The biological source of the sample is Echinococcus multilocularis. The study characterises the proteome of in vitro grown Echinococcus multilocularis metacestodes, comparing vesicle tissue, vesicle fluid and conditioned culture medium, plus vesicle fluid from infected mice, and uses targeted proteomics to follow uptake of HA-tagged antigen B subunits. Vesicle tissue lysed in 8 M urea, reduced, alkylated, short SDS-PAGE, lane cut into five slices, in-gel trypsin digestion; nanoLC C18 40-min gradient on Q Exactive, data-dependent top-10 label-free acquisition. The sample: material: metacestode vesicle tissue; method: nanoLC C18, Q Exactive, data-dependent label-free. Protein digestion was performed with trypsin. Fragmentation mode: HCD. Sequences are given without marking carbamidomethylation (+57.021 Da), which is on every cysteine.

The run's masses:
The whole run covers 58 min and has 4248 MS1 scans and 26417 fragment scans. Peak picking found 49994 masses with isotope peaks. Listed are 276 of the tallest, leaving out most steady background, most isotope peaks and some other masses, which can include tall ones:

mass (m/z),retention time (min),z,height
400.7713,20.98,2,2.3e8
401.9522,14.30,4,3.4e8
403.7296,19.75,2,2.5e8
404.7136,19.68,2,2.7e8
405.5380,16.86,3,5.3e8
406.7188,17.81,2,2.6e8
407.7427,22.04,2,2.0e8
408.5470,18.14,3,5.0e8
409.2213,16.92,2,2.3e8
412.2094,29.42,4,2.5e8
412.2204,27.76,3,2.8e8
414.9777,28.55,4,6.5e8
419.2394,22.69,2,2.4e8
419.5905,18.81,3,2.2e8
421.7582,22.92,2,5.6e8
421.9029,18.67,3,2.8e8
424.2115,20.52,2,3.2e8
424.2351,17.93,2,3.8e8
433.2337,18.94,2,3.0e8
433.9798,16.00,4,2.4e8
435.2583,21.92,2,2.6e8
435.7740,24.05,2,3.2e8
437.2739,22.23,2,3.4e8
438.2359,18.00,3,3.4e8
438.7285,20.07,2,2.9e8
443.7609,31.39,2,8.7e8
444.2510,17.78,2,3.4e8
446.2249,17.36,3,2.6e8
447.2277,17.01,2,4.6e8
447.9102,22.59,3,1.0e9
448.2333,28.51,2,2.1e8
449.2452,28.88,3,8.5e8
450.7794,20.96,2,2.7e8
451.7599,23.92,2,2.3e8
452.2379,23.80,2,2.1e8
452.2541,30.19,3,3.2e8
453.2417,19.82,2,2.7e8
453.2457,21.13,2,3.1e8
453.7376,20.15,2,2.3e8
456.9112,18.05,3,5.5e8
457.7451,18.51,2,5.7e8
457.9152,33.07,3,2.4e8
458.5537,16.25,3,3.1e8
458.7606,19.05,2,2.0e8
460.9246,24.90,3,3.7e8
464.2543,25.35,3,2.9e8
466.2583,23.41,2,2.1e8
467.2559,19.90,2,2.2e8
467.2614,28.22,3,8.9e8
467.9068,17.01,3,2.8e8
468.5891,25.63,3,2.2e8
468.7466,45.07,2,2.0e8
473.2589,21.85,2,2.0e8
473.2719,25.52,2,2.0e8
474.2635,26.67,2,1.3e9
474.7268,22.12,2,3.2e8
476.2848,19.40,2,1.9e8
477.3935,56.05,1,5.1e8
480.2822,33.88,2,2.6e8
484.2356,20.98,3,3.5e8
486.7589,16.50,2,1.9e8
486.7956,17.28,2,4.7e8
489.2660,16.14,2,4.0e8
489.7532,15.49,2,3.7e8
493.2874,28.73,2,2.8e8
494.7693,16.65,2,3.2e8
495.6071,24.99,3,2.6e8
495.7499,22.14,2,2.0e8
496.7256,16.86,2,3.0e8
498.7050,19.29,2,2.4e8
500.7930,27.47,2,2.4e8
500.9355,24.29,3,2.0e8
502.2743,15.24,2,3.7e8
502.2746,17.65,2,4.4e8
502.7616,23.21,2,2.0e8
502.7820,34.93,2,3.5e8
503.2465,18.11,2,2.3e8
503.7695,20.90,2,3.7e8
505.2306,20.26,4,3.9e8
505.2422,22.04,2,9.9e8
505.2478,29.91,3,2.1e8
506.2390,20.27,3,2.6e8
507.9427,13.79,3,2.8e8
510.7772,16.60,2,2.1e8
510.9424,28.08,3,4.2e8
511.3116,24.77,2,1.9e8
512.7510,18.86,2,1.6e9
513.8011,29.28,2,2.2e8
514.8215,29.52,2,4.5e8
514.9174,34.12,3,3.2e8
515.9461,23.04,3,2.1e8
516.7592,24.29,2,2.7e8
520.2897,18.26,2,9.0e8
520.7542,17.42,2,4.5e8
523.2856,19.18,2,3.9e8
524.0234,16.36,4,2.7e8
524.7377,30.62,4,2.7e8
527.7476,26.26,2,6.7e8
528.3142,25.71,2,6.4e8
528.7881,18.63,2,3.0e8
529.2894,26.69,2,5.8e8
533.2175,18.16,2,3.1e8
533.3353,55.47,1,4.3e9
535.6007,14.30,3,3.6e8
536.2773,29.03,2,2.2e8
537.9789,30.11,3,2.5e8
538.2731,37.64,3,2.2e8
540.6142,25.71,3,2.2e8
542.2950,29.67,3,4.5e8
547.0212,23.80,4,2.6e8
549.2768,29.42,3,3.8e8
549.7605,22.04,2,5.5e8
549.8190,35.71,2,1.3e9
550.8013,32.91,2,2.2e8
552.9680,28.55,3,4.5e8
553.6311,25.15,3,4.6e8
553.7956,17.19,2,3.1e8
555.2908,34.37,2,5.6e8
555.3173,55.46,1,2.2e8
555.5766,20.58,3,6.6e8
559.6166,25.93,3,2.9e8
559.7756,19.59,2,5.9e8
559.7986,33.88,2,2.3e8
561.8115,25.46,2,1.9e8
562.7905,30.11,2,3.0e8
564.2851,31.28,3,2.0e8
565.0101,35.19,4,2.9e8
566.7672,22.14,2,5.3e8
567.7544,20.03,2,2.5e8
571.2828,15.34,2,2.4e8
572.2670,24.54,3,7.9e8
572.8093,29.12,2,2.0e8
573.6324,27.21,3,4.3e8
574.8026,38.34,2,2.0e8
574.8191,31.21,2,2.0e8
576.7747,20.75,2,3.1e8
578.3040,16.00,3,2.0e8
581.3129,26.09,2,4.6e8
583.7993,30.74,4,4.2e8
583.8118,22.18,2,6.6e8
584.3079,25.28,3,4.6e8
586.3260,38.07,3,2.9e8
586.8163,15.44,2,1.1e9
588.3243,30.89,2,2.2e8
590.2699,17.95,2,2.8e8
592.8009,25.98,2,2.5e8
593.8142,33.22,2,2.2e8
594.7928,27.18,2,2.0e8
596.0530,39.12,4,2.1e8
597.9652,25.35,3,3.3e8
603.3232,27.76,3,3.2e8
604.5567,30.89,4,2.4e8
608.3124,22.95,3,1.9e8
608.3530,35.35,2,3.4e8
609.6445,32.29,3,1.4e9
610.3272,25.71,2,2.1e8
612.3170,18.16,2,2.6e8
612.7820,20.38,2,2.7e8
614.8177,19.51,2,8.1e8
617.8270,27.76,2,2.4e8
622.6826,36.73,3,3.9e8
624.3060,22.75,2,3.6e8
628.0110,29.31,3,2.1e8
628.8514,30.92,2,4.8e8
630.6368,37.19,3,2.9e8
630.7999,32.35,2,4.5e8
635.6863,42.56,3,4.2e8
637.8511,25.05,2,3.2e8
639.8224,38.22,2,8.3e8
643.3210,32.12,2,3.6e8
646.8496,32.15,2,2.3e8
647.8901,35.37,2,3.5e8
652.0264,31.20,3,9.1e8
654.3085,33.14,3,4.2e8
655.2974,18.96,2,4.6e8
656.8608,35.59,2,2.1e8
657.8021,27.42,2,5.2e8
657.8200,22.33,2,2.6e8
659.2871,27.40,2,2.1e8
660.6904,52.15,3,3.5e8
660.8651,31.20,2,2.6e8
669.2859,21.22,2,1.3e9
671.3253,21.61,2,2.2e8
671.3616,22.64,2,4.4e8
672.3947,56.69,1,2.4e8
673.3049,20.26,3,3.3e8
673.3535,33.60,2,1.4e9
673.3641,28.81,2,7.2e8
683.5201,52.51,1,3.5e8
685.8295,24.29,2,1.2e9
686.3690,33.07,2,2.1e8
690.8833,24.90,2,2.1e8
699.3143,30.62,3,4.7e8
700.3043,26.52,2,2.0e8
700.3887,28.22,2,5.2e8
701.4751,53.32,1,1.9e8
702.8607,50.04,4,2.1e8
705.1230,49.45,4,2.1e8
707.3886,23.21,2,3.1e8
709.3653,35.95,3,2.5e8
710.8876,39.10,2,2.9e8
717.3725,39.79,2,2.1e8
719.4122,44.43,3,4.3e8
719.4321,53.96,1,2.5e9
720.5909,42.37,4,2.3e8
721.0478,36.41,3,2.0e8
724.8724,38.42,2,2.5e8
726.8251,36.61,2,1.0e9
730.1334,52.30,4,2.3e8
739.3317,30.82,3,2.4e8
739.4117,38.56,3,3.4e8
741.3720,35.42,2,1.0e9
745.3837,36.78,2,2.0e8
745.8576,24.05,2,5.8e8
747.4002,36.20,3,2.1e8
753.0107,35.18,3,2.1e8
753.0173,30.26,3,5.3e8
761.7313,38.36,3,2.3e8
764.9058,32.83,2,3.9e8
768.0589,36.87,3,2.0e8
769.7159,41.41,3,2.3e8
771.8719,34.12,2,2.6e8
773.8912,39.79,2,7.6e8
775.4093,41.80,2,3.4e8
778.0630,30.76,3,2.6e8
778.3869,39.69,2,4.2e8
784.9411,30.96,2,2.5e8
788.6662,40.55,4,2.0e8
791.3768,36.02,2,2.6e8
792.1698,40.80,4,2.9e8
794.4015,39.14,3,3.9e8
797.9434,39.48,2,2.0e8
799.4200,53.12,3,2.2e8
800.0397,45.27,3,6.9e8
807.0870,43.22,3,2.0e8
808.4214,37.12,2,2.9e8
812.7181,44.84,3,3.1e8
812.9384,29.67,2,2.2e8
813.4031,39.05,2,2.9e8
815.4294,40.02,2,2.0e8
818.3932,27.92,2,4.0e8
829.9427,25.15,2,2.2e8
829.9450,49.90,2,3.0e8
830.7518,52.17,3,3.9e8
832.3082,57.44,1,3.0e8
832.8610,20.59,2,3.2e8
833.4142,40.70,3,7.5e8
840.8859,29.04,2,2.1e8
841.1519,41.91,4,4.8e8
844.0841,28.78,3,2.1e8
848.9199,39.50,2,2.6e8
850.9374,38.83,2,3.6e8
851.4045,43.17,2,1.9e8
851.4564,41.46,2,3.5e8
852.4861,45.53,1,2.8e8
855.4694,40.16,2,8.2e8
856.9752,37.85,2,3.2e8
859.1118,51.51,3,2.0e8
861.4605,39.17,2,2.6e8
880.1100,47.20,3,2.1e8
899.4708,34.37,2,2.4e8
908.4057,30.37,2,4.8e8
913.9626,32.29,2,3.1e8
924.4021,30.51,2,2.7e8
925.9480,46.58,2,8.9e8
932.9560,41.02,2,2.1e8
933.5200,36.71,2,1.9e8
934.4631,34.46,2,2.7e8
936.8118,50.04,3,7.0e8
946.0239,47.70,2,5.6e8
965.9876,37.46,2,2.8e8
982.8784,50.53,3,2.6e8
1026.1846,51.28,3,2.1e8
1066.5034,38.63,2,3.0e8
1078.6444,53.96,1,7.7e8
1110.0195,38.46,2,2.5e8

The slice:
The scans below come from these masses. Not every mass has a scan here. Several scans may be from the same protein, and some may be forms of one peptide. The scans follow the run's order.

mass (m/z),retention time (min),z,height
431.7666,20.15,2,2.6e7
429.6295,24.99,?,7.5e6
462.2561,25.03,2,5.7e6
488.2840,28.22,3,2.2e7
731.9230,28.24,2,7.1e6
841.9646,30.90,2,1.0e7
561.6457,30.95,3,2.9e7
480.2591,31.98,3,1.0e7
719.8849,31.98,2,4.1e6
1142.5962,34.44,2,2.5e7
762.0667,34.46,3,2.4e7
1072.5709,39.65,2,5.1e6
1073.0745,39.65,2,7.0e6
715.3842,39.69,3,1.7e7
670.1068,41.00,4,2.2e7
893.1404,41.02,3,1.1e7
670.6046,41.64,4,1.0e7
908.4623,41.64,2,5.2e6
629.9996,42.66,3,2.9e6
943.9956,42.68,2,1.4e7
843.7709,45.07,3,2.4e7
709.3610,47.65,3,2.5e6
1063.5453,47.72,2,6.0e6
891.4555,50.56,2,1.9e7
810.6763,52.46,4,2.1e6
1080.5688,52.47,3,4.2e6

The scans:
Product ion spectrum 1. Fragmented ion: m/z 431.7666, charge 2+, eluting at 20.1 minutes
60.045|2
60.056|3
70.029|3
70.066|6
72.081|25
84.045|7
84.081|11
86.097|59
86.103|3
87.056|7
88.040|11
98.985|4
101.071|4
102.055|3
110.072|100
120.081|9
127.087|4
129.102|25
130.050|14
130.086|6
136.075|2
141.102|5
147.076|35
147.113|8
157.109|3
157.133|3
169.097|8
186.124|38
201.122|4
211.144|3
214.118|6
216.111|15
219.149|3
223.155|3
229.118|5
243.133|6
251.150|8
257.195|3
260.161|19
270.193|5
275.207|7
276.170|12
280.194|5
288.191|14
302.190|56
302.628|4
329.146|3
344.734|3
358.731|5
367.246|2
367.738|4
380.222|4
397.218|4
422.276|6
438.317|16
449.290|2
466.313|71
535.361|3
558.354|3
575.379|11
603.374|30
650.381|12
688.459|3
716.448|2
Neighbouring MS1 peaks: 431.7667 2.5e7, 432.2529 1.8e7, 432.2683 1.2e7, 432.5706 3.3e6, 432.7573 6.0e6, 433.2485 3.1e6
Candidate: RLPVHLQ
Estimated probability: 0.90
Fragment assignments: 110.072 is immonium H; 466.313 is b4; 86.097 is immonium L/I; 302.190 is b5²⁺; 147.076 is y1; 603.374 is b5; 72.081 is immonium V; 260.161 is y2; 438.317 is a4; 130.050 is y1-NH3; 575.379 is a5; 251.150 is internal HL; 84.045 is immonium Q-NH3; 243.133 is y2-NH3; 70.066 is immonium P; 358.731 is b6²⁺; 270.193 is b2; 101.071 is immonium Q; 397.218 is y3; 223.155 is internal HL-CO; 688.459 is a6; 211.144 is internal LP; 449.290 is b4-NH3; 716.448 is b6; 367.246 is b3

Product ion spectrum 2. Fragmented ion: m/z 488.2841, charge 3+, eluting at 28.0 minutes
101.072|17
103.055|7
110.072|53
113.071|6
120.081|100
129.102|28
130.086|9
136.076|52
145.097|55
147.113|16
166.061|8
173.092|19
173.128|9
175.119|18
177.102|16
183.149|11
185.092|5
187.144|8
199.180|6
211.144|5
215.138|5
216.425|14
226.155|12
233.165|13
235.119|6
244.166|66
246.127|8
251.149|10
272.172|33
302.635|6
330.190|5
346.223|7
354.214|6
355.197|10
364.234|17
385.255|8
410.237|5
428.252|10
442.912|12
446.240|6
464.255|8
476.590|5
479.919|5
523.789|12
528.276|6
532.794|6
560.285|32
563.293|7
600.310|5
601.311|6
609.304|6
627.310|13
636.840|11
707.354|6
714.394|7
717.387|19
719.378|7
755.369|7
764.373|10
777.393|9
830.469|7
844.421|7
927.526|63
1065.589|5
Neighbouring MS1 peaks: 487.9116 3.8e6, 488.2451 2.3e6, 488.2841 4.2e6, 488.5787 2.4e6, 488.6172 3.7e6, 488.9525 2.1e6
Candidate: TALIHPLSSGTPLR
Estimated probability: 0.99
Fragment assignments: 927.526 is y9; 145.097 is a2; 110.072 is immonium H; 173.092 is b2; 717.387 is y7; 175.119 is y1; 364.234 is internal LIH; 523.789 is y10-H2O²⁺; 385.255 is y3; 830.469 is y8; 532.794 is y10²⁺

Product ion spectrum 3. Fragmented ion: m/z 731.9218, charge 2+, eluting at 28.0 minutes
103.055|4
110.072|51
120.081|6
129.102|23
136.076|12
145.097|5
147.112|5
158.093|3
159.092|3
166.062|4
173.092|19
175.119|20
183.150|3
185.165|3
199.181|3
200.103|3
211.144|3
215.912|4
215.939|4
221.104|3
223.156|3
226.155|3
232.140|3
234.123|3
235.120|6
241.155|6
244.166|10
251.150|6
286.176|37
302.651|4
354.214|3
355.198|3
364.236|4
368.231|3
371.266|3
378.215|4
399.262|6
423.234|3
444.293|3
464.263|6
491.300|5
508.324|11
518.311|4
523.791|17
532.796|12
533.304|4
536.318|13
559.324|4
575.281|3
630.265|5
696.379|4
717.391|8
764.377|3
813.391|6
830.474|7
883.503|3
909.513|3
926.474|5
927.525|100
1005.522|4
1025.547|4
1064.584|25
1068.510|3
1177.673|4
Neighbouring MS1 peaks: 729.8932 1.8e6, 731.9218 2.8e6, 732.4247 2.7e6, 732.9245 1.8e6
The same neutral mass as scan 2, at another charge and at about the same time. The peaks in common include scan 2's b2, y1, y7, y8, y9 and y10²⁺.
Candidate: TALIHPLSSGTPLR
Estimated probability: 0.99
Fragment assignments: 927.525 is y9; 110.072 is immonium H; 286.176 is b3; 1064.584 is y10; 175.119 is y1; 173.092 is b2; 523.791 is y10-H2O²⁺; 536.318 is b5; 532.796 is y10²⁺; 508.324 is a5; 717.391 is y7; 830.474 is y8; 251.150 is internal IH; 235.120 is internal HP; 464.263 is y9²⁺; 399.262 is b4; 145.097 is a2; 1177.673 is y11; 518.311 is b5-H2O; 364.236 is internal LIH; 183.150 is internal PL-CO; 368.231 is y3-NH3; 211.144 is internal PL; 223.156 is internal IH-CO; 909.513 is y9-H2O; 371.266 is a4; 158.093 is y1-NH3

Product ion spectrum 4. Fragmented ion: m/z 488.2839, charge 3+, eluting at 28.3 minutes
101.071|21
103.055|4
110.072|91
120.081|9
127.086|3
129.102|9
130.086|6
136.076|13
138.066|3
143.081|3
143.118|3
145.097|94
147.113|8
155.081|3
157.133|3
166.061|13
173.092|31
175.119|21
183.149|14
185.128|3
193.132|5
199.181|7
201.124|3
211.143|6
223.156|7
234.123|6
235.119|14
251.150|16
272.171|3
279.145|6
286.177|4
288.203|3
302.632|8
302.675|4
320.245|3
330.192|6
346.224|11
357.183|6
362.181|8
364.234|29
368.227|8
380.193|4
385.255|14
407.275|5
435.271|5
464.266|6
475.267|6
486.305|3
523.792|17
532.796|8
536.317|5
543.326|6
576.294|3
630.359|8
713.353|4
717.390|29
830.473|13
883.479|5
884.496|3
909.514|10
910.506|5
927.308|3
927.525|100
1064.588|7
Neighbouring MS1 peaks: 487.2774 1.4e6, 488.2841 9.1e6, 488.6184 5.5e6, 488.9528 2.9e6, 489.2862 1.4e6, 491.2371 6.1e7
Same precursor as scan 2 and at about the same time. The peaks in common include scan 2's b2, y1, y3, y7, y8, y9 and y10²⁺.
Candidate: TALIHPLSSGTPLR
Estimated probability: 0.99
Fragment assignments: 927.525 is y9; 145.097 is a2; 110.072 is immonium H; 173.092 is b2; 717.390 is y7; 364.234 is internal LIH; 175.119 is y1; 523.792 is y10-H2O²⁺; 251.150 is internal IH; 385.255 is y3; 235.119 is internal HP; 183.149 is internal PL-CO; 830.473 is y8; 909.514 is y9-H2O; 630.359 is y6; 368.227 is y3-NH3; 532.796 is y10²⁺; 1064.588 is y10; 223.156 is internal IH-CO; 464.266 is y9²⁺; 211.143 is internal PL; 543.326 is y5; 910.506 is y9-NH3; 435.271 is internal ALIH; 193.132 is y3²⁺; 536.317 is b5; 286.177 is b3; 157.133 is internal AL-CO; 185.128 is internal AL; 155.081 is b2-H2O; 486.305 is y4; 201.124 is internal LS; 288.203 is y2

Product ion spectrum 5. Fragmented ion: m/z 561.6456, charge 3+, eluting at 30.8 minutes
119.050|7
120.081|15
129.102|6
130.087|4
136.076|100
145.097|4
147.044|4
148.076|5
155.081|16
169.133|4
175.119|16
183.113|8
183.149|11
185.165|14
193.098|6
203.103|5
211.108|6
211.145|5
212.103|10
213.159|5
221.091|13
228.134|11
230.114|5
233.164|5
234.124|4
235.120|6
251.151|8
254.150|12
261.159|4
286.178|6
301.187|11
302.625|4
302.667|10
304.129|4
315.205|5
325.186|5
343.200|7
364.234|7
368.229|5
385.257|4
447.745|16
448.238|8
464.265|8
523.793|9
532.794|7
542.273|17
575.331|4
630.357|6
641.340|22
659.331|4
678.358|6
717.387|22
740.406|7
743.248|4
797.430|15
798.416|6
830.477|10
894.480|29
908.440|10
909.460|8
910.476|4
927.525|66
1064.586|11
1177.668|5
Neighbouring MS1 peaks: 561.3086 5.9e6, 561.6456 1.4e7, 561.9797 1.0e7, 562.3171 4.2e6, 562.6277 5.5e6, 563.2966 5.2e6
Against scan 2, the neutral mass is about 220.08 Da heavier. Shared peaks include that scan's y1, y3, y7, y8, y9 and y10²⁺.
Candidate: YGTALIHPLSSGTPLR
Estimated probability: 0.99
Fragment assignments: 136.076 is immonium Y; 927.525 is y9; 717.387 is y7; 175.119 is y1; 221.091 is b2; 183.149 is internal PL-CO; 1064.586 is y10; 212.103 is internal GTA-H2O; 830.477 is y8; 523.793 is y10-H2O²⁺; 251.151 is internal IH; 464.265 is y9²⁺; 532.794 is y10²⁺; 364.234 is internal LIH; 343.200 is internal GTAL; 630.357 is y6; 193.098 is a2; 286.178 is internal TAL; 235.120 is internal HP; 211.145 is internal PL; 368.229 is y3-NH3; 230.114 is internal GTA; 1177.668 is y11; 304.129 is b3-H2O; 385.257 is y3

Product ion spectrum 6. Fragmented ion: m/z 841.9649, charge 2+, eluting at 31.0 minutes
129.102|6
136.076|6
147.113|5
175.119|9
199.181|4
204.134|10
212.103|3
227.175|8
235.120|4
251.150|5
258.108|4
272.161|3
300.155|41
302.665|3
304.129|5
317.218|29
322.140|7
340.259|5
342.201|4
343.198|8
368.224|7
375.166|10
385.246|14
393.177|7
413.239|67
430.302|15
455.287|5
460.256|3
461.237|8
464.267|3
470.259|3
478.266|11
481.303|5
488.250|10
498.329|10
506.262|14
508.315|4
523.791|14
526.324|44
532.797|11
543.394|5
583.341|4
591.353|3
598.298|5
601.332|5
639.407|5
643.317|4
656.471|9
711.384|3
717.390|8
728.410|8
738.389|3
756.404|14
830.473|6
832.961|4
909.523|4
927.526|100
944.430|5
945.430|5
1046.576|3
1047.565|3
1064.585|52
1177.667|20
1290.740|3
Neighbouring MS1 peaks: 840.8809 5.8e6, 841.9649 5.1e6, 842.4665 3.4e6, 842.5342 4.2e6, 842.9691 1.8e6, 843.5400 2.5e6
Same neutral mass as scan 5, in a different charge state and at about the same time. The peaks in common include scan 5's y1, y7, y8, y9, y9²⁺, y10, y10²⁺ and y11.
Candidate: YGTALIHPLSSGTPLR
Estimated probability: 0.99
Fragment assignments: 927.526 is y9; 1064.585 is y10; 1177.667 is y11; 506.262 is b5; 756.404 is b7; 523.791 is y10-H2O²⁺; 478.266 is a5; 532.797 is y10²⁺; 375.166 is b4-H2O; 488.250 is b5-H2O; 175.119 is y1; 227.175 is internal LI; 728.410 is a7; 717.390 is y7; 343.198 is internal GTAL; 322.140 is b3; 393.177 is b4; 136.076 is immonium Y; 830.473 is y8; 251.150 is internal IH; 601.332 is b6-H2O; 304.129 is b3-H2O; 909.523 is y9-H2O; 235.120 is internal HP; 832.961 is precursor-H2O²⁺; 199.181 is internal LI-CO; 1047.565 is y10-NH3; 1046.576 is y10-H2O; 738.389 is b7-H2O; 464.267 is y9²⁺

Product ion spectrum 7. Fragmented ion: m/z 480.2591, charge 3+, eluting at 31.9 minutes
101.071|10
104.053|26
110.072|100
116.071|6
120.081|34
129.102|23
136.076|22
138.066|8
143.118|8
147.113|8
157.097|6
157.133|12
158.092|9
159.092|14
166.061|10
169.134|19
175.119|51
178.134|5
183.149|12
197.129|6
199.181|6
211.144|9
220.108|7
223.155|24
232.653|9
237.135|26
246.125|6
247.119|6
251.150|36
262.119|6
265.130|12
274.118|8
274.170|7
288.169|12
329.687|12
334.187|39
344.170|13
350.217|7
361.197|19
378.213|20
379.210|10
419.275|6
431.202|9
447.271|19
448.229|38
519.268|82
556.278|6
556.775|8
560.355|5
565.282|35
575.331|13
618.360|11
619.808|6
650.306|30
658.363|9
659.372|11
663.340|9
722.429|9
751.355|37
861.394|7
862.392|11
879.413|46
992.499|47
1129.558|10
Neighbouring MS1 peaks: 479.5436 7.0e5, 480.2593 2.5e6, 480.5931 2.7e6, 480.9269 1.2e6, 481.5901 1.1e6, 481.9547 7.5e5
Candidate: LPVHLQTMASWR
Estimated probability: 0.99
Fragment assignments: 110.072 is immonium H; 519.268 is y4; 175.119 is y1; 992.499 is y8; 879.413 is y7; 334.187 is internal PVH; 448.229 is y3; 751.355 is y6; 251.150 is internal HL; 565.282 is y9²⁺; 650.306 is y5; 104.053 is immonium M; 237.135 is internal VH; 223.155 is internal HL-CO; 447.271 is b4; 169.134 is internal PV-CO; 361.197 is y2; 159.092 is immonium W; 344.170 is y2-NH3; 575.331 is internal PVHLQ; 183.149 is a2; 862.392 is y7-NH3; 101.071 is immonium Q; 379.210 is internal HLQ; 1129.558 is y9; 211.144 is b2; 158.092 is y1-NH3; 663.340 is y11²⁺; 431.202 is y3-NH3; 274.118 is internal SW; 350.217 is internal VHL; 197.129 is internal PV; 419.275 is a4; 246.125 is internal SW-CO; 556.278 is y9-H2O²⁺; 560.355 is b5

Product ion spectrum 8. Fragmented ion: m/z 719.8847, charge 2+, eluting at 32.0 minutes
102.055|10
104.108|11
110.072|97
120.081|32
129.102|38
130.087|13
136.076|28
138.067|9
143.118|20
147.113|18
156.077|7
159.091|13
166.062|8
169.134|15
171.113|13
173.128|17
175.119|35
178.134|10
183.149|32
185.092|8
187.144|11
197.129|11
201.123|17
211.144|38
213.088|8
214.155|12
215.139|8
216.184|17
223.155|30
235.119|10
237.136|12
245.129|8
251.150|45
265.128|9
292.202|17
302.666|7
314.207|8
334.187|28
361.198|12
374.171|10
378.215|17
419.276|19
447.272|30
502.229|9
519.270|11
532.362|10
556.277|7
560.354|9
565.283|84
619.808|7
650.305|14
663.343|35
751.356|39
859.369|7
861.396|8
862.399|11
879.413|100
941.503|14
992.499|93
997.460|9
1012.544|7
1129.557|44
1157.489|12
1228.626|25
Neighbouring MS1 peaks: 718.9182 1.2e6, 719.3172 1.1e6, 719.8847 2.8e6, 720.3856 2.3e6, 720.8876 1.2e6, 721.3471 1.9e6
The same neutral mass as scan 7, at another charge and at about the same time. The peaks in common include that scan's y4, y5, y6, y7, y8, y9, y9²⁺ and y11²⁺.
Candidate: LPVHLQTMASWR
Estimated probability: 0.99
Fragment assignments: 879.413 is y7; 110.072 is immonium H; 992.499 is y8; 565.283 is y9²⁺; 251.150 is internal HL; 1129.557 is y9; 751.356 is y6; 211.144 is b2; 175.119 is y1; 663.343 is y11²⁺; 183.149 is a2; 447.272 is b4; 223.155 is internal HL-CO; 334.187 is internal PVH; 1228.626 is y10; 419.276 is a4; 292.202 is b3-H2O; 169.134 is internal PV-CO; 650.305 is y5; 159.091 is immonium W; 361.198 is y2; 237.136 is internal VH; 197.129 is internal PV; 519.270 is y4; 532.362 is a5; 560.354 is b5; 861.396 is y7-H2O; 556.277 is y9-H2O²⁺

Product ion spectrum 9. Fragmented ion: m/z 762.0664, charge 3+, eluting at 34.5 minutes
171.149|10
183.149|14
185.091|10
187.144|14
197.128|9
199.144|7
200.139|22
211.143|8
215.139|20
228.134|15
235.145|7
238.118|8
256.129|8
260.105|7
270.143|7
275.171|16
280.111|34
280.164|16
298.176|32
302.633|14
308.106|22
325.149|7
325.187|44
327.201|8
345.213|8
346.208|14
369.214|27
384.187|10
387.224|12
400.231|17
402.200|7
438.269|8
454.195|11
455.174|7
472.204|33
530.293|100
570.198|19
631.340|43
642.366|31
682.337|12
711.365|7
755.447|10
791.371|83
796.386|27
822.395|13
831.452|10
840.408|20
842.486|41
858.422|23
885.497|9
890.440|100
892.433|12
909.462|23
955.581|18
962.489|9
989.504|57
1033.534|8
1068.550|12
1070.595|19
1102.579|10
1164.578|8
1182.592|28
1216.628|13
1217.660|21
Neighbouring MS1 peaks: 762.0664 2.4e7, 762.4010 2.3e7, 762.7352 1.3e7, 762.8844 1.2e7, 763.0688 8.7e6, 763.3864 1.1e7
Candidate: LTTAPSGTEPINIVVCTPSAGAK
Estimated probability: 0.99
Fragment assignments: 890.440 is y9; 530.293 is y6; 791.371 is y8; 989.504 is y10; 325.187 is internal PIN; 631.340 is y7; 472.204 is internal PSGTE; 298.176 is b3-H2O; 1182.592 is b12; 369.214 is b4-H2O; 858.422 is b9; 200.139 is y2-H2O; 215.139 is b2; 840.408 is b9-H2O; 275.171 is y3; 228.134 is internal IN; 183.149 is internal PI-CO; 346.208 is y4; 187.144 is a2; 1216.628 is y12; 1068.550 is b11; 387.224 is b4; 185.091 is internal PS; 171.149 is internal VV-CO; 384.187 is internal PSAGA; 197.128 is b2-H2O; 1164.578 is b12-H2O; 438.269 is internal PINI; 327.201 is internal NIV; 211.143 is internal PI; 256.129 is internal APS; 238.118 is internal APS-H2O; 260.105 is internal VC; 199.144 is internal VV; 270.143 is internal TAP; 711.365 is b8-H2O

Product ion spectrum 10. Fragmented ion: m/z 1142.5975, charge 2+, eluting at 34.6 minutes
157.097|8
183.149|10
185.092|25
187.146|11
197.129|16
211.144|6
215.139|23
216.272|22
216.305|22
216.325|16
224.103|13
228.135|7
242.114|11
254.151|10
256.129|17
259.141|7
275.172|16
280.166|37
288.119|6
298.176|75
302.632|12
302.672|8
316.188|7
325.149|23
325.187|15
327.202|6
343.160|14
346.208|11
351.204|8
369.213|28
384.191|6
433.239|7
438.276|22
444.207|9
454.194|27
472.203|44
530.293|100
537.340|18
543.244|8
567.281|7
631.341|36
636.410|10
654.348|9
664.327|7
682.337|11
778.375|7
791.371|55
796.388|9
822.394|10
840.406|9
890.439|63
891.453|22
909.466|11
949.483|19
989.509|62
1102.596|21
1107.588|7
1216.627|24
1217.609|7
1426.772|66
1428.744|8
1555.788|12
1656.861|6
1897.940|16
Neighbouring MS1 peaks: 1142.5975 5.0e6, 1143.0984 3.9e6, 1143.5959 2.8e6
The same neutral mass as scan 9, at another charge and at about the same time. Recurring here: scan 9's y3, y4, y6, y7, y8, y9, y10 and y12.
Candidate: LTTAPSGTEPINIVVCTPSAGAK
Estimated probability: 0.99
Fragment assignments: 530.293 is y6; 298.176 is b3-H2O; 1426.772 is y14; 890.439 is y9; 989.509 is y10; 791.371 is y8; 472.203 is internal PSGTE; 631.341 is y7; 369.213 is b4-H2O; 185.092 is internal PS; 1216.627 is y12; 215.139 is b2; 1102.596 is y11; 949.483 is y19²⁺; 537.340 is internal PINIV; 256.129 is internal APS; 197.129 is b2-H2O; 275.172 is y3; 325.187 is internal PIN; 343.160 is internal PSGT; 224.103 is internal PSG-H2O; 242.114 is internal PSG; 346.208 is y4; 187.146 is a2; 183.149 is internal PI-CO; 636.410 is internal PINIVV; 840.406 is b9-H2O; 157.097 is internal PS-CO; 433.239 is y5; 228.135 is internal IN; 316.188 is b3; 1656.861 is y16; 327.202 is internal NIV; 384.191 is internal PSAGA; 288.119 is internal GTE; 211.144 is internal PI

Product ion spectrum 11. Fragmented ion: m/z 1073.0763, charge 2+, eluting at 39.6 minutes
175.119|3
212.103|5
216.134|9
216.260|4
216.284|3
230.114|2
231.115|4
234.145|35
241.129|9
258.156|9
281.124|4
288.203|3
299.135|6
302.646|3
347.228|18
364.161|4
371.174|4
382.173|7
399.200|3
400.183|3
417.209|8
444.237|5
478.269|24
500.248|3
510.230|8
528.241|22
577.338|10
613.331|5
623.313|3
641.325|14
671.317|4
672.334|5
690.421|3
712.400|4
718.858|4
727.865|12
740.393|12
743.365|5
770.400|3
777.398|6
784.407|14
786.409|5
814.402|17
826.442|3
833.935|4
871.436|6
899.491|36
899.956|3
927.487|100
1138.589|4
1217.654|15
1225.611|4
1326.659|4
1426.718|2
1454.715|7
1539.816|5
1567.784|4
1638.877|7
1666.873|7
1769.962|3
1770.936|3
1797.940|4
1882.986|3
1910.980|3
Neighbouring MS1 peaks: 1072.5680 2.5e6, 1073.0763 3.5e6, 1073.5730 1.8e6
Candidate: TRWPMAAIPGGSTQLVMLSK via the M+1 peak
Estimated probability: 0.99
Fragment assignments: 927.487 is b8; 899.491 is a8; 234.145 is y2; 478.269 is y4; 528.241 is internal PGGSTQ; 347.228 is y3; 814.402 is b7; 1217.654 is y12; 784.407 is b15²⁺; 727.865 is b14²⁺; 577.338 is y5; 216.134 is y2-H2O; 258.156 is b2; 241.129 is b2-NH3; 1454.715 is b14; 1666.873 is b16; 1638.877 is a16; 299.135 is internal PGGS; 212.103 is internal PGG; 444.237 is b3; 672.334 is b5; 743.365 is b6; 786.409 is a7; 371.174 is internal PMAA; 833.935 is b16²⁺; 1138.589 is b11; 1225.611 is b12; 231.115 is internal VM; 1326.659 is b13; 718.858 is b14-H2O²⁺; 690.421 is y6; 1910.980 is b18; 400.183 is internal PGGST; 230.114 is internal TQ; 1426.718 is a14

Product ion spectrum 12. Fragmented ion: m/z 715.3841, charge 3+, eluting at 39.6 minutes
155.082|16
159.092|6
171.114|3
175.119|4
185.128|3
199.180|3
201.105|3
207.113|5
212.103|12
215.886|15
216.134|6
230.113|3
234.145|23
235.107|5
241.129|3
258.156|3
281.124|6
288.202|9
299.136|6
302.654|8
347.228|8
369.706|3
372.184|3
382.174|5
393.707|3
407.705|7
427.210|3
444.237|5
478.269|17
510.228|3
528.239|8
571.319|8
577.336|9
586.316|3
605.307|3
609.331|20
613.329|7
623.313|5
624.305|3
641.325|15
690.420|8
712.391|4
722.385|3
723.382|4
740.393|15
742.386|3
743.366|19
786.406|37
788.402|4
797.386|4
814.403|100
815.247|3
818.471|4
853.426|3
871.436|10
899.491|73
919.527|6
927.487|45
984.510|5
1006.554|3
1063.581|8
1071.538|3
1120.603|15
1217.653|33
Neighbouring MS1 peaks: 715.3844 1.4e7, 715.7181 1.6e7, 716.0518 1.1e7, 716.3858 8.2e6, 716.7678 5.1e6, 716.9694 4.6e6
Candidate: TRWPMAAIPGGSTQLVMLSK
Estimated probability: 0.99
Fragment assignments: 814.403 is b7; 899.491 is a8; 927.487 is b8; 786.406 is a7; 1217.653 is y12; 234.145 is y2; 609.331 is y12²⁺; 743.366 is b6; 478.269 is y4; 155.082 is internal PG; 1120.603 is y11; 212.103 is internal PGG; 577.336 is y5; 347.228 is y3; 528.239 is internal PGGSTQ; 1063.581 is y10; 690.420 is y6; 407.705 is b7²⁺; 216.134 is y2-H2O; 299.136 is internal PGGS; 919.527 is y8; 159.092 is immonium W; 444.237 is b3; 372.184 is b6²⁺; 258.156 is b2; 241.129 is b2-NH3; 230.113 is internal TQ; 185.128 is internal AI; 427.210 is b3-NH3; 1006.554 is y9

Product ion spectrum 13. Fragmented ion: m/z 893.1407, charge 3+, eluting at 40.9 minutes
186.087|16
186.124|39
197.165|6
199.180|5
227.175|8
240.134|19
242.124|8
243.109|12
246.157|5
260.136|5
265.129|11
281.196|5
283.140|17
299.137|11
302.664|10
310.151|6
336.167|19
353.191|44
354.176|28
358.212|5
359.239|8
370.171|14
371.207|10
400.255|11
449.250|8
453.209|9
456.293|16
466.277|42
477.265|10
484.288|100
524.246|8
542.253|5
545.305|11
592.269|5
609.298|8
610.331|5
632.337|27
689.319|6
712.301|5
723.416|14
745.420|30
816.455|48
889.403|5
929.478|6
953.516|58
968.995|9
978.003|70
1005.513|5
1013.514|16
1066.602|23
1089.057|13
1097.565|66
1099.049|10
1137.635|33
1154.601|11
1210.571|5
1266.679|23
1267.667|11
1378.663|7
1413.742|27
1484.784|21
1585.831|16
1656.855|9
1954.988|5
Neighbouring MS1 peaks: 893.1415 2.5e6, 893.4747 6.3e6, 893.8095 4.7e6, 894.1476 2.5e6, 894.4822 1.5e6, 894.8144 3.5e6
Candidate: ANGKLPAAPSNATAFEALHALSGELAR
Estimated probability: 0.99
Fragment assignments: 484.288 is b5; 978.003 is y19²⁺; 1097.565 is y22²⁺; 953.516 is y9; 816.455 is y8; 353.191 is b4-H2O; 466.277 is b5-H2O; 186.124 is internal GK; 1137.635 is y11; 745.420 is y7; 354.176 is b4-NH3; 632.337 is y6; 1413.742 is y13; 1066.602 is y10; 1266.679 is y12; 1484.784 is y14; 240.134 is internal PAA; 1585.831 is y15; 456.293 is a5; 1013.514 is y20²⁺; 186.087 is b2; 370.171 is internal APSN; 723.416 is b8; 1089.057 is y22-NH3²⁺; 243.109 is b3; 299.137 is internal PSN; 545.305 is y5; 477.265 is y9²⁺; 371.207 is b4; 968.995 is y19-H2O²⁺; 1656.855 is y16; 359.239 is y3; 929.478 is y18²⁺; 542.253 is internal PSNATA; 246.157 is y2; 1954.988 is y19

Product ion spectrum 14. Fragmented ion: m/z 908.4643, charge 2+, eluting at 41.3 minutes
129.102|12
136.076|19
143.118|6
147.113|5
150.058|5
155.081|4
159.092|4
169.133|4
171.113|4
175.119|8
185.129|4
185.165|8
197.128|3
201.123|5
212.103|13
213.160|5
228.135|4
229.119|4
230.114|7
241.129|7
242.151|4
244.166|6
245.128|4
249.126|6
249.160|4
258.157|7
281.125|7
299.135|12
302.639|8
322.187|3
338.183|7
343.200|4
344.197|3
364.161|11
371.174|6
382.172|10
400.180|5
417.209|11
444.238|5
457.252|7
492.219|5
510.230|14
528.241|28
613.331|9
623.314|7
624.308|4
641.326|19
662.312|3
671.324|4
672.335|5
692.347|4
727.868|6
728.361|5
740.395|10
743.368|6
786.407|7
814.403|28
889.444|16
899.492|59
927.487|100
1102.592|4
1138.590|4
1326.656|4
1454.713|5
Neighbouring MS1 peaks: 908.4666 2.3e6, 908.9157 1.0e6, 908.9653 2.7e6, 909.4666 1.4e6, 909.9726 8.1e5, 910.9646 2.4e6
Compared with scan 12, this peptide measures about 328.22 Da lighter. Shared peaks include that scan's b2, b3, b6, b7 and b8. Moved by the same mass: that scan's y4 to 150.058 (y1 here), y5 to 249.126 (y2 here), y12 to 889.444 (y9 here).
Candidate: TRWPMAAIPGGSTQLVM
Estimated probability: 0.99
Fragment assignments: 927.487 is b8; 899.492 is a8; 528.241 is internal PGGSTQ; 814.403 is b7; 889.444 is y9; 212.103 is internal PGG; 299.135 is internal PGGS; 786.407 is a7; 241.129 is b2-NH3; 258.157 is b2; 249.126 is y2; 743.368 is b6; 727.868 is b14²⁺; 371.174 is internal PMAA; 1454.713 is b14; 444.238 is b3; 400.180 is internal PGGST; 672.335 is b5; 150.058 is y1; 159.092 is immonium W; 343.200 is internal TQL; 1138.590 is b11; 1326.656 is b13; 344.197 is y3-H2O

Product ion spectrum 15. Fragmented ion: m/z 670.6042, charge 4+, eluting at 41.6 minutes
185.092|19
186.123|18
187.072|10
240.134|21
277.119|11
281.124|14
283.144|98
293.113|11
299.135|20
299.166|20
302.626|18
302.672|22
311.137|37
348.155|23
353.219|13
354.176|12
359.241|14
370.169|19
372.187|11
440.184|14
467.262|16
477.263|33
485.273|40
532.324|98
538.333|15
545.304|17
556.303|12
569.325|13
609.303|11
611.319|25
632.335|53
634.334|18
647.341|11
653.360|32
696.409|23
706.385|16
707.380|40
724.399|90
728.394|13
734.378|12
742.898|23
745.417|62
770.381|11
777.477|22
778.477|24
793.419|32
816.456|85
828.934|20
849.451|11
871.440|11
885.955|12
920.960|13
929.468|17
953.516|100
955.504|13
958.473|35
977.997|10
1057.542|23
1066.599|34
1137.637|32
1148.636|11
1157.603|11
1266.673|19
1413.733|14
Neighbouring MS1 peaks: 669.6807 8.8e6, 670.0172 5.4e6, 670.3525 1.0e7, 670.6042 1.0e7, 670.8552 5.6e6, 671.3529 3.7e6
Candidate: AN[+0.9840]GKLPAAPSNATAFEALHALSGELAR via the M+1 peak
Estimated probability: 0.90
Fragment assignments: 953.516 is y9; 724.399 is b8; 816.456 is y8; 745.417 is y7; 632.335 is y6; 707.380 is y13²⁺; 485.273 is b5; 958.473 is b20-H2O²⁺; 1066.599 is y10; 477.263 is y9²⁺; 653.360 is b7; 793.419 is y15²⁺; 1137.637 is y11; 348.155 is internal AFE; 742.898 is y14²⁺; 240.134 is internal PAA; 299.135 is internal PSN; 828.934 is y16²⁺; 185.092 is internal PS; 1266.673 is y12; 370.169 is internal APSN; 186.123 is internal GK; 929.468 is y18²⁺; 545.304 is y5; 467.262 is b5-H2O; 706.385 is b8-H2O; 1413.733 is y13; 359.241 is y3; 281.124 is internal PSN-H2O; 920.960 is y18-NH3²⁺; 353.219 is internal LPAA; 728.394 is y7-NH3; 569.325 is y11²⁺; 354.176 is b4-H2O; 734.378 is y14-NH3²⁺; 885.955 is y17²⁺; 372.187 is b4; 277.119 is internal FE; 187.072 is b2; 977.997 is y19²⁺

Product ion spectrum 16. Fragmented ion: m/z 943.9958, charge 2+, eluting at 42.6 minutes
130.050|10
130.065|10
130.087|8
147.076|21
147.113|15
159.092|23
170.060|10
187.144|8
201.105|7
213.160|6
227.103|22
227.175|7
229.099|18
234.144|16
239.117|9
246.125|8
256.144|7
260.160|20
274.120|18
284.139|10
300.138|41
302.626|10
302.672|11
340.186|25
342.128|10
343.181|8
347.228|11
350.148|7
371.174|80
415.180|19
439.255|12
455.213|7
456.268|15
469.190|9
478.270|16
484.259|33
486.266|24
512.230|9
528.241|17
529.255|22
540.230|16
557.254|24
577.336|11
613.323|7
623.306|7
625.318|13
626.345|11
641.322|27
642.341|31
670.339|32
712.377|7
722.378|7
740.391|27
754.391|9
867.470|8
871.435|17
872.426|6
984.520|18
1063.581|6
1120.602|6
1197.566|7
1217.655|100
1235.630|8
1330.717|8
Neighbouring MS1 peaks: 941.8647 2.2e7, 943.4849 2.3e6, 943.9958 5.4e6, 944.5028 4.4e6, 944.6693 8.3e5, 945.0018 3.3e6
Compared with scan 12, the neutral mass is about 257.15 Da lighter. Shared peaks include that scan's y2, y3, y4, y5, y10, y11 and y12. Moved by the same mass: that scan's b7 to 557.254 (b5 here), b8 to 670.339 (b6 here).
Candidate: WPMAAIPGGSTQLVMLSK
Estimated probability: 0.99
Fragment assignments: 1217.655 is y12; 371.174 is internal PMAA; 300.138 is internal PMA; 484.259 is internal PMAAI; 670.339 is b6; 642.341 is a6; 557.254 is b5; 159.092 is immonium W; 529.255 is a5; 415.180 is b3; 274.120 is internal MAA; 528.241 is internal PGGSTQ; 478.270 is y4; 234.144 is y2; 147.113 is y1; 577.336 is y5; 347.228 is y3; 284.139 is b2; 130.087 is y1-NH3; 1197.566 is b12; 256.144 is a2; 1120.602 is y11; 1063.581 is y10

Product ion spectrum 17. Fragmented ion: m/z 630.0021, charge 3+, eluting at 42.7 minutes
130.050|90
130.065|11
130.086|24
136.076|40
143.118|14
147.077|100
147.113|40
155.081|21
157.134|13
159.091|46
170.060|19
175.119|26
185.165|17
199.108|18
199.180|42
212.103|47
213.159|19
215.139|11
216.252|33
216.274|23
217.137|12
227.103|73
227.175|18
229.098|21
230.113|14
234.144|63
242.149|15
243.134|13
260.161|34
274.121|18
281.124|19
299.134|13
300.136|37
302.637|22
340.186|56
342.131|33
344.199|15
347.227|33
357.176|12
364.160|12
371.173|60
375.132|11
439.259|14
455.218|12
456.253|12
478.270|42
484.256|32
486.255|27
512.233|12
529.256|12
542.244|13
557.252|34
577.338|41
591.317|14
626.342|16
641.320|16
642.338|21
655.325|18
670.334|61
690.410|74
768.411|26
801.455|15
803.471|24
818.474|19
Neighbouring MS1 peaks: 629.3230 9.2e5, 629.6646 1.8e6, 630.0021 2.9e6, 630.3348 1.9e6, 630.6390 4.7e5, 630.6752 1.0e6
Candidate: WPMAAIPGGSTQLVMLSK via the M+1 peak
Estimated probability: 0.99
Fragment assignments: 690.410 is y6; 234.144 is y2; 670.334 is b6; 371.173 is internal PMAA; 212.103 is internal PGG; 159.091 is immonium W; 478.270 is y4; 577.338 is y5; 147.113 is y1; 300.136 is internal PMA; 557.252 is b5; 347.227 is y3; 484.256 is internal PMAAI; 130.086 is y1-NH3; 642.338 is a6; 818.474 is y7; 274.121 is internal MAA; 801.455 is y7-NH3; 344.199 is internal LVM; 299.134 is internal PGGS; 529.256 is a5

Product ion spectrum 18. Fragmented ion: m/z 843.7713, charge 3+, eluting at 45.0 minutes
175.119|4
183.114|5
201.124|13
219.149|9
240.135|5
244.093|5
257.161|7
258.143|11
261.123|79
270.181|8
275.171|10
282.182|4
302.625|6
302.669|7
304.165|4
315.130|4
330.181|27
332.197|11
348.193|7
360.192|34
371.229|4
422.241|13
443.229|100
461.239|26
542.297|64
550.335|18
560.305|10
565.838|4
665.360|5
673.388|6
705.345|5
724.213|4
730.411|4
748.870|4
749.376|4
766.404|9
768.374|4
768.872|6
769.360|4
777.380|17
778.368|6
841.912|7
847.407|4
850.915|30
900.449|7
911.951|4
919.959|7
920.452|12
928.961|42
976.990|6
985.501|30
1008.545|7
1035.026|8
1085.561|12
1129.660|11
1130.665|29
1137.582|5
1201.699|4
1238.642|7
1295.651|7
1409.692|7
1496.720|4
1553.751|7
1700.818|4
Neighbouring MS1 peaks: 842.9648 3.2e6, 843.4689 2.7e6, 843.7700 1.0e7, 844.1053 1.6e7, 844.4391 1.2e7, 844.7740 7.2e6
Candidate: [+42.0106]-AFVTVLGVFGSNGTENKTDKFQK
Estimated probability: 0.99
Fragment assignments: 443.229 is b4-H2O; 261.123 is b2; 542.297 is b5-H2O; 928.961 is y17²⁺; 360.192 is b3; 850.915 is y15²⁺; 985.501 is y18²⁺; 330.181 is internal FVT-H2O; 461.239 is b4; 550.335 is y4; 777.380 is y14²⁺; 201.124 is internal VT; 422.241 is y3; 1085.561 is y20²⁺; 920.452 is y17-NH3²⁺; 332.197 is a3; 258.143 is y2-NH3; 560.305 is b5; 275.171 is y2; 766.404 is y6; 1035.026 is y19²⁺; 270.181 is internal VLG; 1238.642 is y10; 1409.692 is y12; 257.161 is y2-H2O; 1008.545 is y8; 900.449 is y16²⁺; 1295.651 is y11; 919.959 is y17-H2O²⁺; 1553.751 is y14; 841.912 is y15-H2O²⁺; 348.193 is internal FVT; 768.872 is y14-NH3²⁺; 976.990 is y18-NH3²⁺; 673.388 is b6; 665.360 is y5; 705.345 is y12²⁺; 244.093 is internal EN; 183.114 is internal VT-H2O; 1137.582 is y9; 749.376 is y6-NH3; 748.870 is y13²⁺; 730.411 is b7; 371.229 is internal TVLG; 1496.720 is y13; 1700.818 is y15; 768.374 is y14-H2O²⁺; 304.165 is internal GVF

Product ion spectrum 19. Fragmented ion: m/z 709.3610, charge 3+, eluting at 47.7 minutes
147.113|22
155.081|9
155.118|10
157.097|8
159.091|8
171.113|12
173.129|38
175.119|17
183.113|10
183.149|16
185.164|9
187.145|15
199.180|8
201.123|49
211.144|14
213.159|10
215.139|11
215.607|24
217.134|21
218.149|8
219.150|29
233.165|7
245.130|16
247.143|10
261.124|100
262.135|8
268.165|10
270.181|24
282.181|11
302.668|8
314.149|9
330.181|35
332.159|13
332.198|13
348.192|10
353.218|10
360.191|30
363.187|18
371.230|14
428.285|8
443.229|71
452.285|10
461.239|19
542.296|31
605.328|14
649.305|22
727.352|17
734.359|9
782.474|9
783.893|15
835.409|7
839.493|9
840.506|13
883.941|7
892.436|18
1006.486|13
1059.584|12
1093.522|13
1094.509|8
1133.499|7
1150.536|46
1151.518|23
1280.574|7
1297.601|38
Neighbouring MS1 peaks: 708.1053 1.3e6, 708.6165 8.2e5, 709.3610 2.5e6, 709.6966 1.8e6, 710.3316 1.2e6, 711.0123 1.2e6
Compared with scan 18, this peptide measures about 403.23 Da lighter. The peaks in common include scan 18's b2, b3 and b4. Shifted by that mass: that scan's y8 to 605.328 (y5 here), y9 to 734.359 (y6 here), y10 to 835.409 (y7 here), y11 to 892.436 (y8 here), y14 to 1150.536 (y11 here).
Candidate: [+42.0106]-AFVTVLGVFGSNGTENKTDK
Estimated probability: 0.99
Fragment assignments: 261.124 is b2; 443.229 is b4-H2O; 201.123 is internal VT; 1150.536 is y11; 173.129 is internal VT-CO; 1297.601 is y12; 330.181 is internal FVT-H2O; 542.296 is b5-H2O; 360.191 is b3; 219.150 is internal FV-CO; 270.181 is internal VLG; 147.113 is y1; 649.305 is y12²⁺; 461.239 is b4; 892.436 is y8; 363.187 is y3; 727.352 is y14²⁺; 783.893 is y15²⁺; 605.328 is y5; 371.230 is internal TVLG; 332.198 is a3; 1093.522 is y10; 1006.486 is y9; 171.113 is internal LG; 183.113 is internal VT-H2O; 348.192 is internal FVT; 213.159 is internal VL; 247.143 is internal FV; 185.164 is internal VL-CO; 734.359 is y6; 157.097 is internal GV; 1133.499 is y11-NH3; 835.409 is y7; 883.941 is y17²⁺; 1280.574 is y12-NH3

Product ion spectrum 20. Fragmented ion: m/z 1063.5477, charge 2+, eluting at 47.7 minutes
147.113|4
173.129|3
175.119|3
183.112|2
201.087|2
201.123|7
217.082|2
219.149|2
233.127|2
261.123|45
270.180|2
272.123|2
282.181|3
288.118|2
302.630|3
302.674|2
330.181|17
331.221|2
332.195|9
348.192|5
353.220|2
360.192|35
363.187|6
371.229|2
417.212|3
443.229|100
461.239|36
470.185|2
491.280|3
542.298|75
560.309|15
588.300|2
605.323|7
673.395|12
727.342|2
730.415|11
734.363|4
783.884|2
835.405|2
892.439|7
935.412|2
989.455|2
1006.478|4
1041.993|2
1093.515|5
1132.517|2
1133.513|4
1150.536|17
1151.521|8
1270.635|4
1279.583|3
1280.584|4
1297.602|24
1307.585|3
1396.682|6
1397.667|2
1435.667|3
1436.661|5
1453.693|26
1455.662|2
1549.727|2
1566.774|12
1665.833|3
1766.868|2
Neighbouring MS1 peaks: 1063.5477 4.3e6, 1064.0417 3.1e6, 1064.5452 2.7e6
The same neutral mass as scan 19, in a different charge state and at about the same time. The peaks in common include that scan's y7, y8, y9, y10, y11, y12, y14²⁺ and y15²⁺.
Candidate: [+42.0106]-AFVTVLGVFGSNGTENKTDK
Estimated probability: 0.90
Fragment assignments: 443.229 is b4-H2O; 542.298 is b5-H2O; 261.123 is b2; 461.239 is b4; 360.192 is b3; 1453.693 is y14; 1297.602 is y12; 330.181 is internal FVT-H2O; 1150.536 is y11; 560.309 is b5; 673.395 is b6; 1566.774 is y15; 730.415 is b7; 332.195 is a3; 605.323 is y5; 201.123 is internal VT; 892.439 is y8; 1396.682 is y13; 363.187 is y3; 1093.515 is y10; 348.192 is internal FVT; 1436.661 is y14-NH3; 1006.478 is y9; 147.113 is y1; 1133.513 is y11-NH3; 1280.584 is y12-NH3; 734.363 is y6; 491.280 is y4; 1279.583 is y12-H2O; 1435.667 is y14-H2O; 173.129 is internal VT-CO; 1665.833 is y16; 1766.868 is y17; 1549.727 is y15-NH3; 270.180 is internal VLG; 835.405 is y7; 217.082 is internal TD; 371.229 is internal TVLG; 288.118 is internal GTE; 183.112 is internal VT-H2O; 233.127 is a2; 1132.517 is y11-H2O; 727.342 is y14²⁺; 588.300 is y5-NH3; 989.455 is y9-NH3; 783.884 is y15²⁺

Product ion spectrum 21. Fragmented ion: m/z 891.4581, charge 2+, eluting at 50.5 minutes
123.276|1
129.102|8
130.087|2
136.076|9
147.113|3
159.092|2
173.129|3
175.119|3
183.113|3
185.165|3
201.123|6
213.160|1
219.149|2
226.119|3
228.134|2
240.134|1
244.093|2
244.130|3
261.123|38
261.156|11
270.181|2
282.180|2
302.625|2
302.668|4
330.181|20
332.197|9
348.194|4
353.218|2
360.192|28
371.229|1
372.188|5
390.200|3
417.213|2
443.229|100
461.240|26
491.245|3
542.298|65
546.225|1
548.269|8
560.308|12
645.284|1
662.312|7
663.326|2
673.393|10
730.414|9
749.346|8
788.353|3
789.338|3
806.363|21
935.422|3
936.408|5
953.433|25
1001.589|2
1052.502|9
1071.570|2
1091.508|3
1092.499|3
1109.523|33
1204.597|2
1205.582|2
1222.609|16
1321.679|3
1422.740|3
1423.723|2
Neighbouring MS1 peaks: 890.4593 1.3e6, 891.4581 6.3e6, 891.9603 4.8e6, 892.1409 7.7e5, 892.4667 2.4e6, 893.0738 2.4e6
Relative to scan 19, this peptide measures about 344.16 Da lighter. Shared peaks include that scan's b2, b3, b4 and y1. Shifted by that mass: that scan's y6 to 390.200 (y3 here), y7 to 491.245 (y4 here), y8 to 548.269 (y5 here), y9 to 662.312 (y6 here), y10 to 749.346 (y7 here).
Candidate: [+42.0106]-AFVTVLGVFGSNGTENK
Estimated probability: 0.99
Fragment assignments: 443.229 is b4-H2O; 542.298 is b5-H2O; 261.123 is b2; 1109.523 is y11; 360.192 is b3; 461.240 is b4; 953.433 is y9; 806.363 is y8; 330.181 is internal FVT-H2O; 1222.609 is y12; 560.308 is b5; 261.156 is y2; 673.393 is b6; 1052.502 is y10; 730.414 is b7; 332.197 is a3; 129.102 is y1-H2O; 548.269 is y5; 749.346 is y7; 662.312 is y6; 201.123 is internal VT; 372.188 is y3-H2O; 936.408 is y9-NH3; 348.194 is internal FVT; 491.245 is y4; 390.200 is y3; 147.113 is y1; 935.422 is y9-H2O; 173.129 is internal VT-CO; 789.338 is y8-NH3; 788.353 is y8-H2O; 183.113 is internal VT-H2O; 1092.499 is y11-NH3; 185.165 is internal VL-CO; 244.130 is y2-NH3; 1321.679 is y13; 1091.508 is y11-H2O; 1204.597 is y12-H2O; 130.087 is y1-NH3; 244.093 is internal EN; 270.181 is internal VLG; 1205.582 is y12-NH3; 645.284 is y6-NH3; 213.160 is internal VL; 371.229 is internal TVLG

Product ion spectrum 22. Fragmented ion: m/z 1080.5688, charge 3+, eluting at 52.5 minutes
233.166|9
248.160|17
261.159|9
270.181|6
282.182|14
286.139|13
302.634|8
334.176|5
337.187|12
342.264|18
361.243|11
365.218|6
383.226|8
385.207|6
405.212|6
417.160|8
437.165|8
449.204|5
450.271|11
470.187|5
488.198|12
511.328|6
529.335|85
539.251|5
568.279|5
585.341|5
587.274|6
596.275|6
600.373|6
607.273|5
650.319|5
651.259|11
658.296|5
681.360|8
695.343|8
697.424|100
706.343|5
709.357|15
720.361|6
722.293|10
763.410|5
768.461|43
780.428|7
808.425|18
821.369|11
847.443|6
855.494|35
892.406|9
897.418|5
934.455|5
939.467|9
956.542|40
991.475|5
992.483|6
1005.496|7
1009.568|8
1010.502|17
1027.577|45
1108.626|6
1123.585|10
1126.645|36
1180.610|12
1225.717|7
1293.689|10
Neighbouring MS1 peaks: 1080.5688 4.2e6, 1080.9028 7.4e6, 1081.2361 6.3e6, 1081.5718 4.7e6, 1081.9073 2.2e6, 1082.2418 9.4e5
Candidate: LFYDGLVMALGIYASDVDAVVATSAPAPALTK
Estimated probability: 0.99
Fragment assignments: 697.424 is y7; 529.335 is y5; 1027.577 is y11; 768.461 is y8; 956.542 is y10; 1126.645 is y12; 855.494 is y9; 808.425 is b7; 1010.502 is b9; 248.160 is y2; 709.357 is b6; 282.182 is internal PAL; 286.139 is internal DGL; 337.187 is internal APAP; 1180.610 is b11; 450.271 is internal PAPAL; 361.243 is y3; 1293.689 is b12; 1123.585 is b10; 939.467 is b8; 233.166 is a2; 261.159 is b2; 437.165 is internal YASD; 1009.568 is y11-H2O; 417.160 is internal SDVD; 681.360 is a6; 383.226 is internal PALT; 1225.717 is y13; 780.428 is a7; 596.275 is b5; 385.207 is internal DGLV; 511.328 is y5-H2O; 405.212 is internal GIYA; 600.373 is y6; 270.181 is internal GLV; 992.483 is b9-H2O; 1108.626 is y12-H2O; 568.279 is a5; 449.204 is internal YDGL; 539.251 is b4; 334.176 is internal GIY

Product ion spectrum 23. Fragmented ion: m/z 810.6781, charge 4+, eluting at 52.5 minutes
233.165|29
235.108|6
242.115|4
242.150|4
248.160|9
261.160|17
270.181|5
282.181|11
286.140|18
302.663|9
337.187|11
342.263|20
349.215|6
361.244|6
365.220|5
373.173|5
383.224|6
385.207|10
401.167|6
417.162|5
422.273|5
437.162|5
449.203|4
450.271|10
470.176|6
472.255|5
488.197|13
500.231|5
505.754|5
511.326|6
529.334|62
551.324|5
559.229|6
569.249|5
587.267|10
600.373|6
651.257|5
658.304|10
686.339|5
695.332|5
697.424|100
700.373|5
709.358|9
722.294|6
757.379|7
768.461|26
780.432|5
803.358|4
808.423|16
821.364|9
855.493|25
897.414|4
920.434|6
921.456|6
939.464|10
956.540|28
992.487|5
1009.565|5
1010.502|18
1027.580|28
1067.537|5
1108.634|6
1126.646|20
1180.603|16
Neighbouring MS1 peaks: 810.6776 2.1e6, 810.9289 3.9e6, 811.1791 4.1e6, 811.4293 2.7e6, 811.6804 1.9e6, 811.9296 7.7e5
The same neutral mass as scan 22, in a different charge state and at about the same time. Recurring here: that scan's y5, y6, y7, y8, y9, y10, y11 and y12.
Candidate: LFYDGLVMALGIYASDVDAVVATSAPAPALTK
Estimated probability: 0.99
Fragment assignments: 697.424 is y7; 529.334 is y5; 233.165 is a2; 1027.580 is y11; 956.540 is y10; 768.461 is y8; 855.493 is y9; 1126.646 is y12; 286.140 is internal DGL; 1010.502 is b9; 261.160 is b2; 1180.603 is b11; 808.423 is b7; 282.181 is internal PAL; 337.187 is internal APAP; 385.207 is internal DGLV; 939.464 is b8; 450.271 is internal PAPAL; 248.160 is y2; 709.358 is b6; 349.215 is y7²⁺; 600.373 is y6; 1108.634 is y12-H2O; 235.108 is internal YA; 511.326 is y5-H2O; 361.244 is y3; 401.167 is internal DVDA; 921.456 is b8-H2O; 780.432 is a7; 1009.565 is y11-H2O; 270.181 is internal GLV; 373.173 is internal ASDV; 417.162 is internal SDVD; 992.487 is b9-H2O; 449.203 is internal YDGL; 242.150 is internal ALG

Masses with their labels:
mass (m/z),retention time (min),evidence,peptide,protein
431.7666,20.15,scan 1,RLPVHLQ,Microtubule associated protein 1S (A0A068XZZ3)
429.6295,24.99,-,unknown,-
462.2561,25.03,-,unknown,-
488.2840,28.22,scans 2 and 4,TALIHPLSSGTPLR,Microtubule associated protein 1S (A0A068XZZ3)
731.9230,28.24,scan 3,TALIHPLSSGTPLR,Microtubule associated protein 1S (A0A068XZZ3)
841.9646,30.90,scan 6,YGTALIHPLSSGTPLR,Microtubule associated protein 1S (A0A068XZZ3)
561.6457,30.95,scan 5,YGTALIHPLSSGTPLR,Microtubule associated protein 1S (A0A068XZZ3)
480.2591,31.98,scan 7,LPVHLQTMASWR,Microtubule associated protein 1S (A0A068XZZ3)
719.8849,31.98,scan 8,LPVHLQTMASWR,Microtubule associated protein 1S (A0A068XZZ3)
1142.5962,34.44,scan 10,LTTAPSGTEPINIVVCTPSAGAK,Microtubule associated protein 1S (A0A068XZZ3)
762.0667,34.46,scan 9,LTTAPSGTEPINIVVCTPSAGAK,Microtubule associated protein 1S (A0A068XZZ3)
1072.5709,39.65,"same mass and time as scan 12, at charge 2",TRWPMAAIPGGSTQLVMLSK,Microtubule associated protein 1S (A0A068XZZ3)
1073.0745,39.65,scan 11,TRWPMAAIPGGSTQLVMLSK via the M+1 peak,Microtubule associated protein 1S (A0A068XZZ3)
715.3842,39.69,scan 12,TRWPMAAIPGGSTQLVMLSK,Microtubule associated protein 1S (A0A068XZZ3)
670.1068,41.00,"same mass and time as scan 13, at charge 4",ANGKLPAAPSNATAFEALHALSGELAR,Microtubule associated protein 1S (A0A068XZZ3)
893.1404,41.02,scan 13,ANGKLPAAPSNATAFEALHALSGELAR,Microtubule associated protein 1S (A0A068XZZ3)
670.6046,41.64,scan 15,AN[+0.9840]GKLPAAPSNATAFEALHALSGELAR via the M+1 peak,Microtubule associated protein 1S (A0A068XZZ3)
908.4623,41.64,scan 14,TRWPMAAIPGGSTQLVM,Microtubule associated protein 1S (A0A068XZZ3)
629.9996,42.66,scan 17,WPMAAIPGGSTQLVMLSK via the M+1 peak,Microtubule associated protein 1S (A0A068XZZ3)
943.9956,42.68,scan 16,WPMAAIPGGSTQLVMLSK,Microtubule associated protein 1S (A0A068XZZ3)
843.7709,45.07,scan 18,[+42.0106]-AFVTVLGVFGSNGTENKTDKFQK,Microtubule associated protein 1S (A0A068XZZ3)
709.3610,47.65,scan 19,[+42.0106]-AFVTVLGVFGSNGTENKTDK,Microtubule associated protein 1S (A0A068XZZ3)
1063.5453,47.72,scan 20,[+42.0106]-AFVTVLGVFGSNGTENKTDK,Microtubule associated protein 1S (A0A068XZZ3)
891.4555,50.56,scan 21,[+42.0106]-AFVTVLGVFGSNGTENK,Microtubule associated protein 1S (A0A068XZZ3)
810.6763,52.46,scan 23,LFYDGLVMALGIYASDVDAVVATSAPAPALTK,Microtubule associated protein 1S (A0A068XZZ3)
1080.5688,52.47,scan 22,LFYDGLVMALGIYASDVDAVVATSAPAPALTK,Microtubule associated protein 1S (A0A068XZZ3)

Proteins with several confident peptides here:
- Scans 1, 2, 3, 4, 5, 6, 7, 8, 9, 10, 11, 12, 13, 14, 15, 16, 17, 18, 19, 20, 21, 22 and 23: 13 peptides of Microtubule associated protein 1S (EmuJ_000346700, A0A068XZZ3). These scans cover residues 2-56, 60-75, 153-195 and 198-237 of its 1946 residues.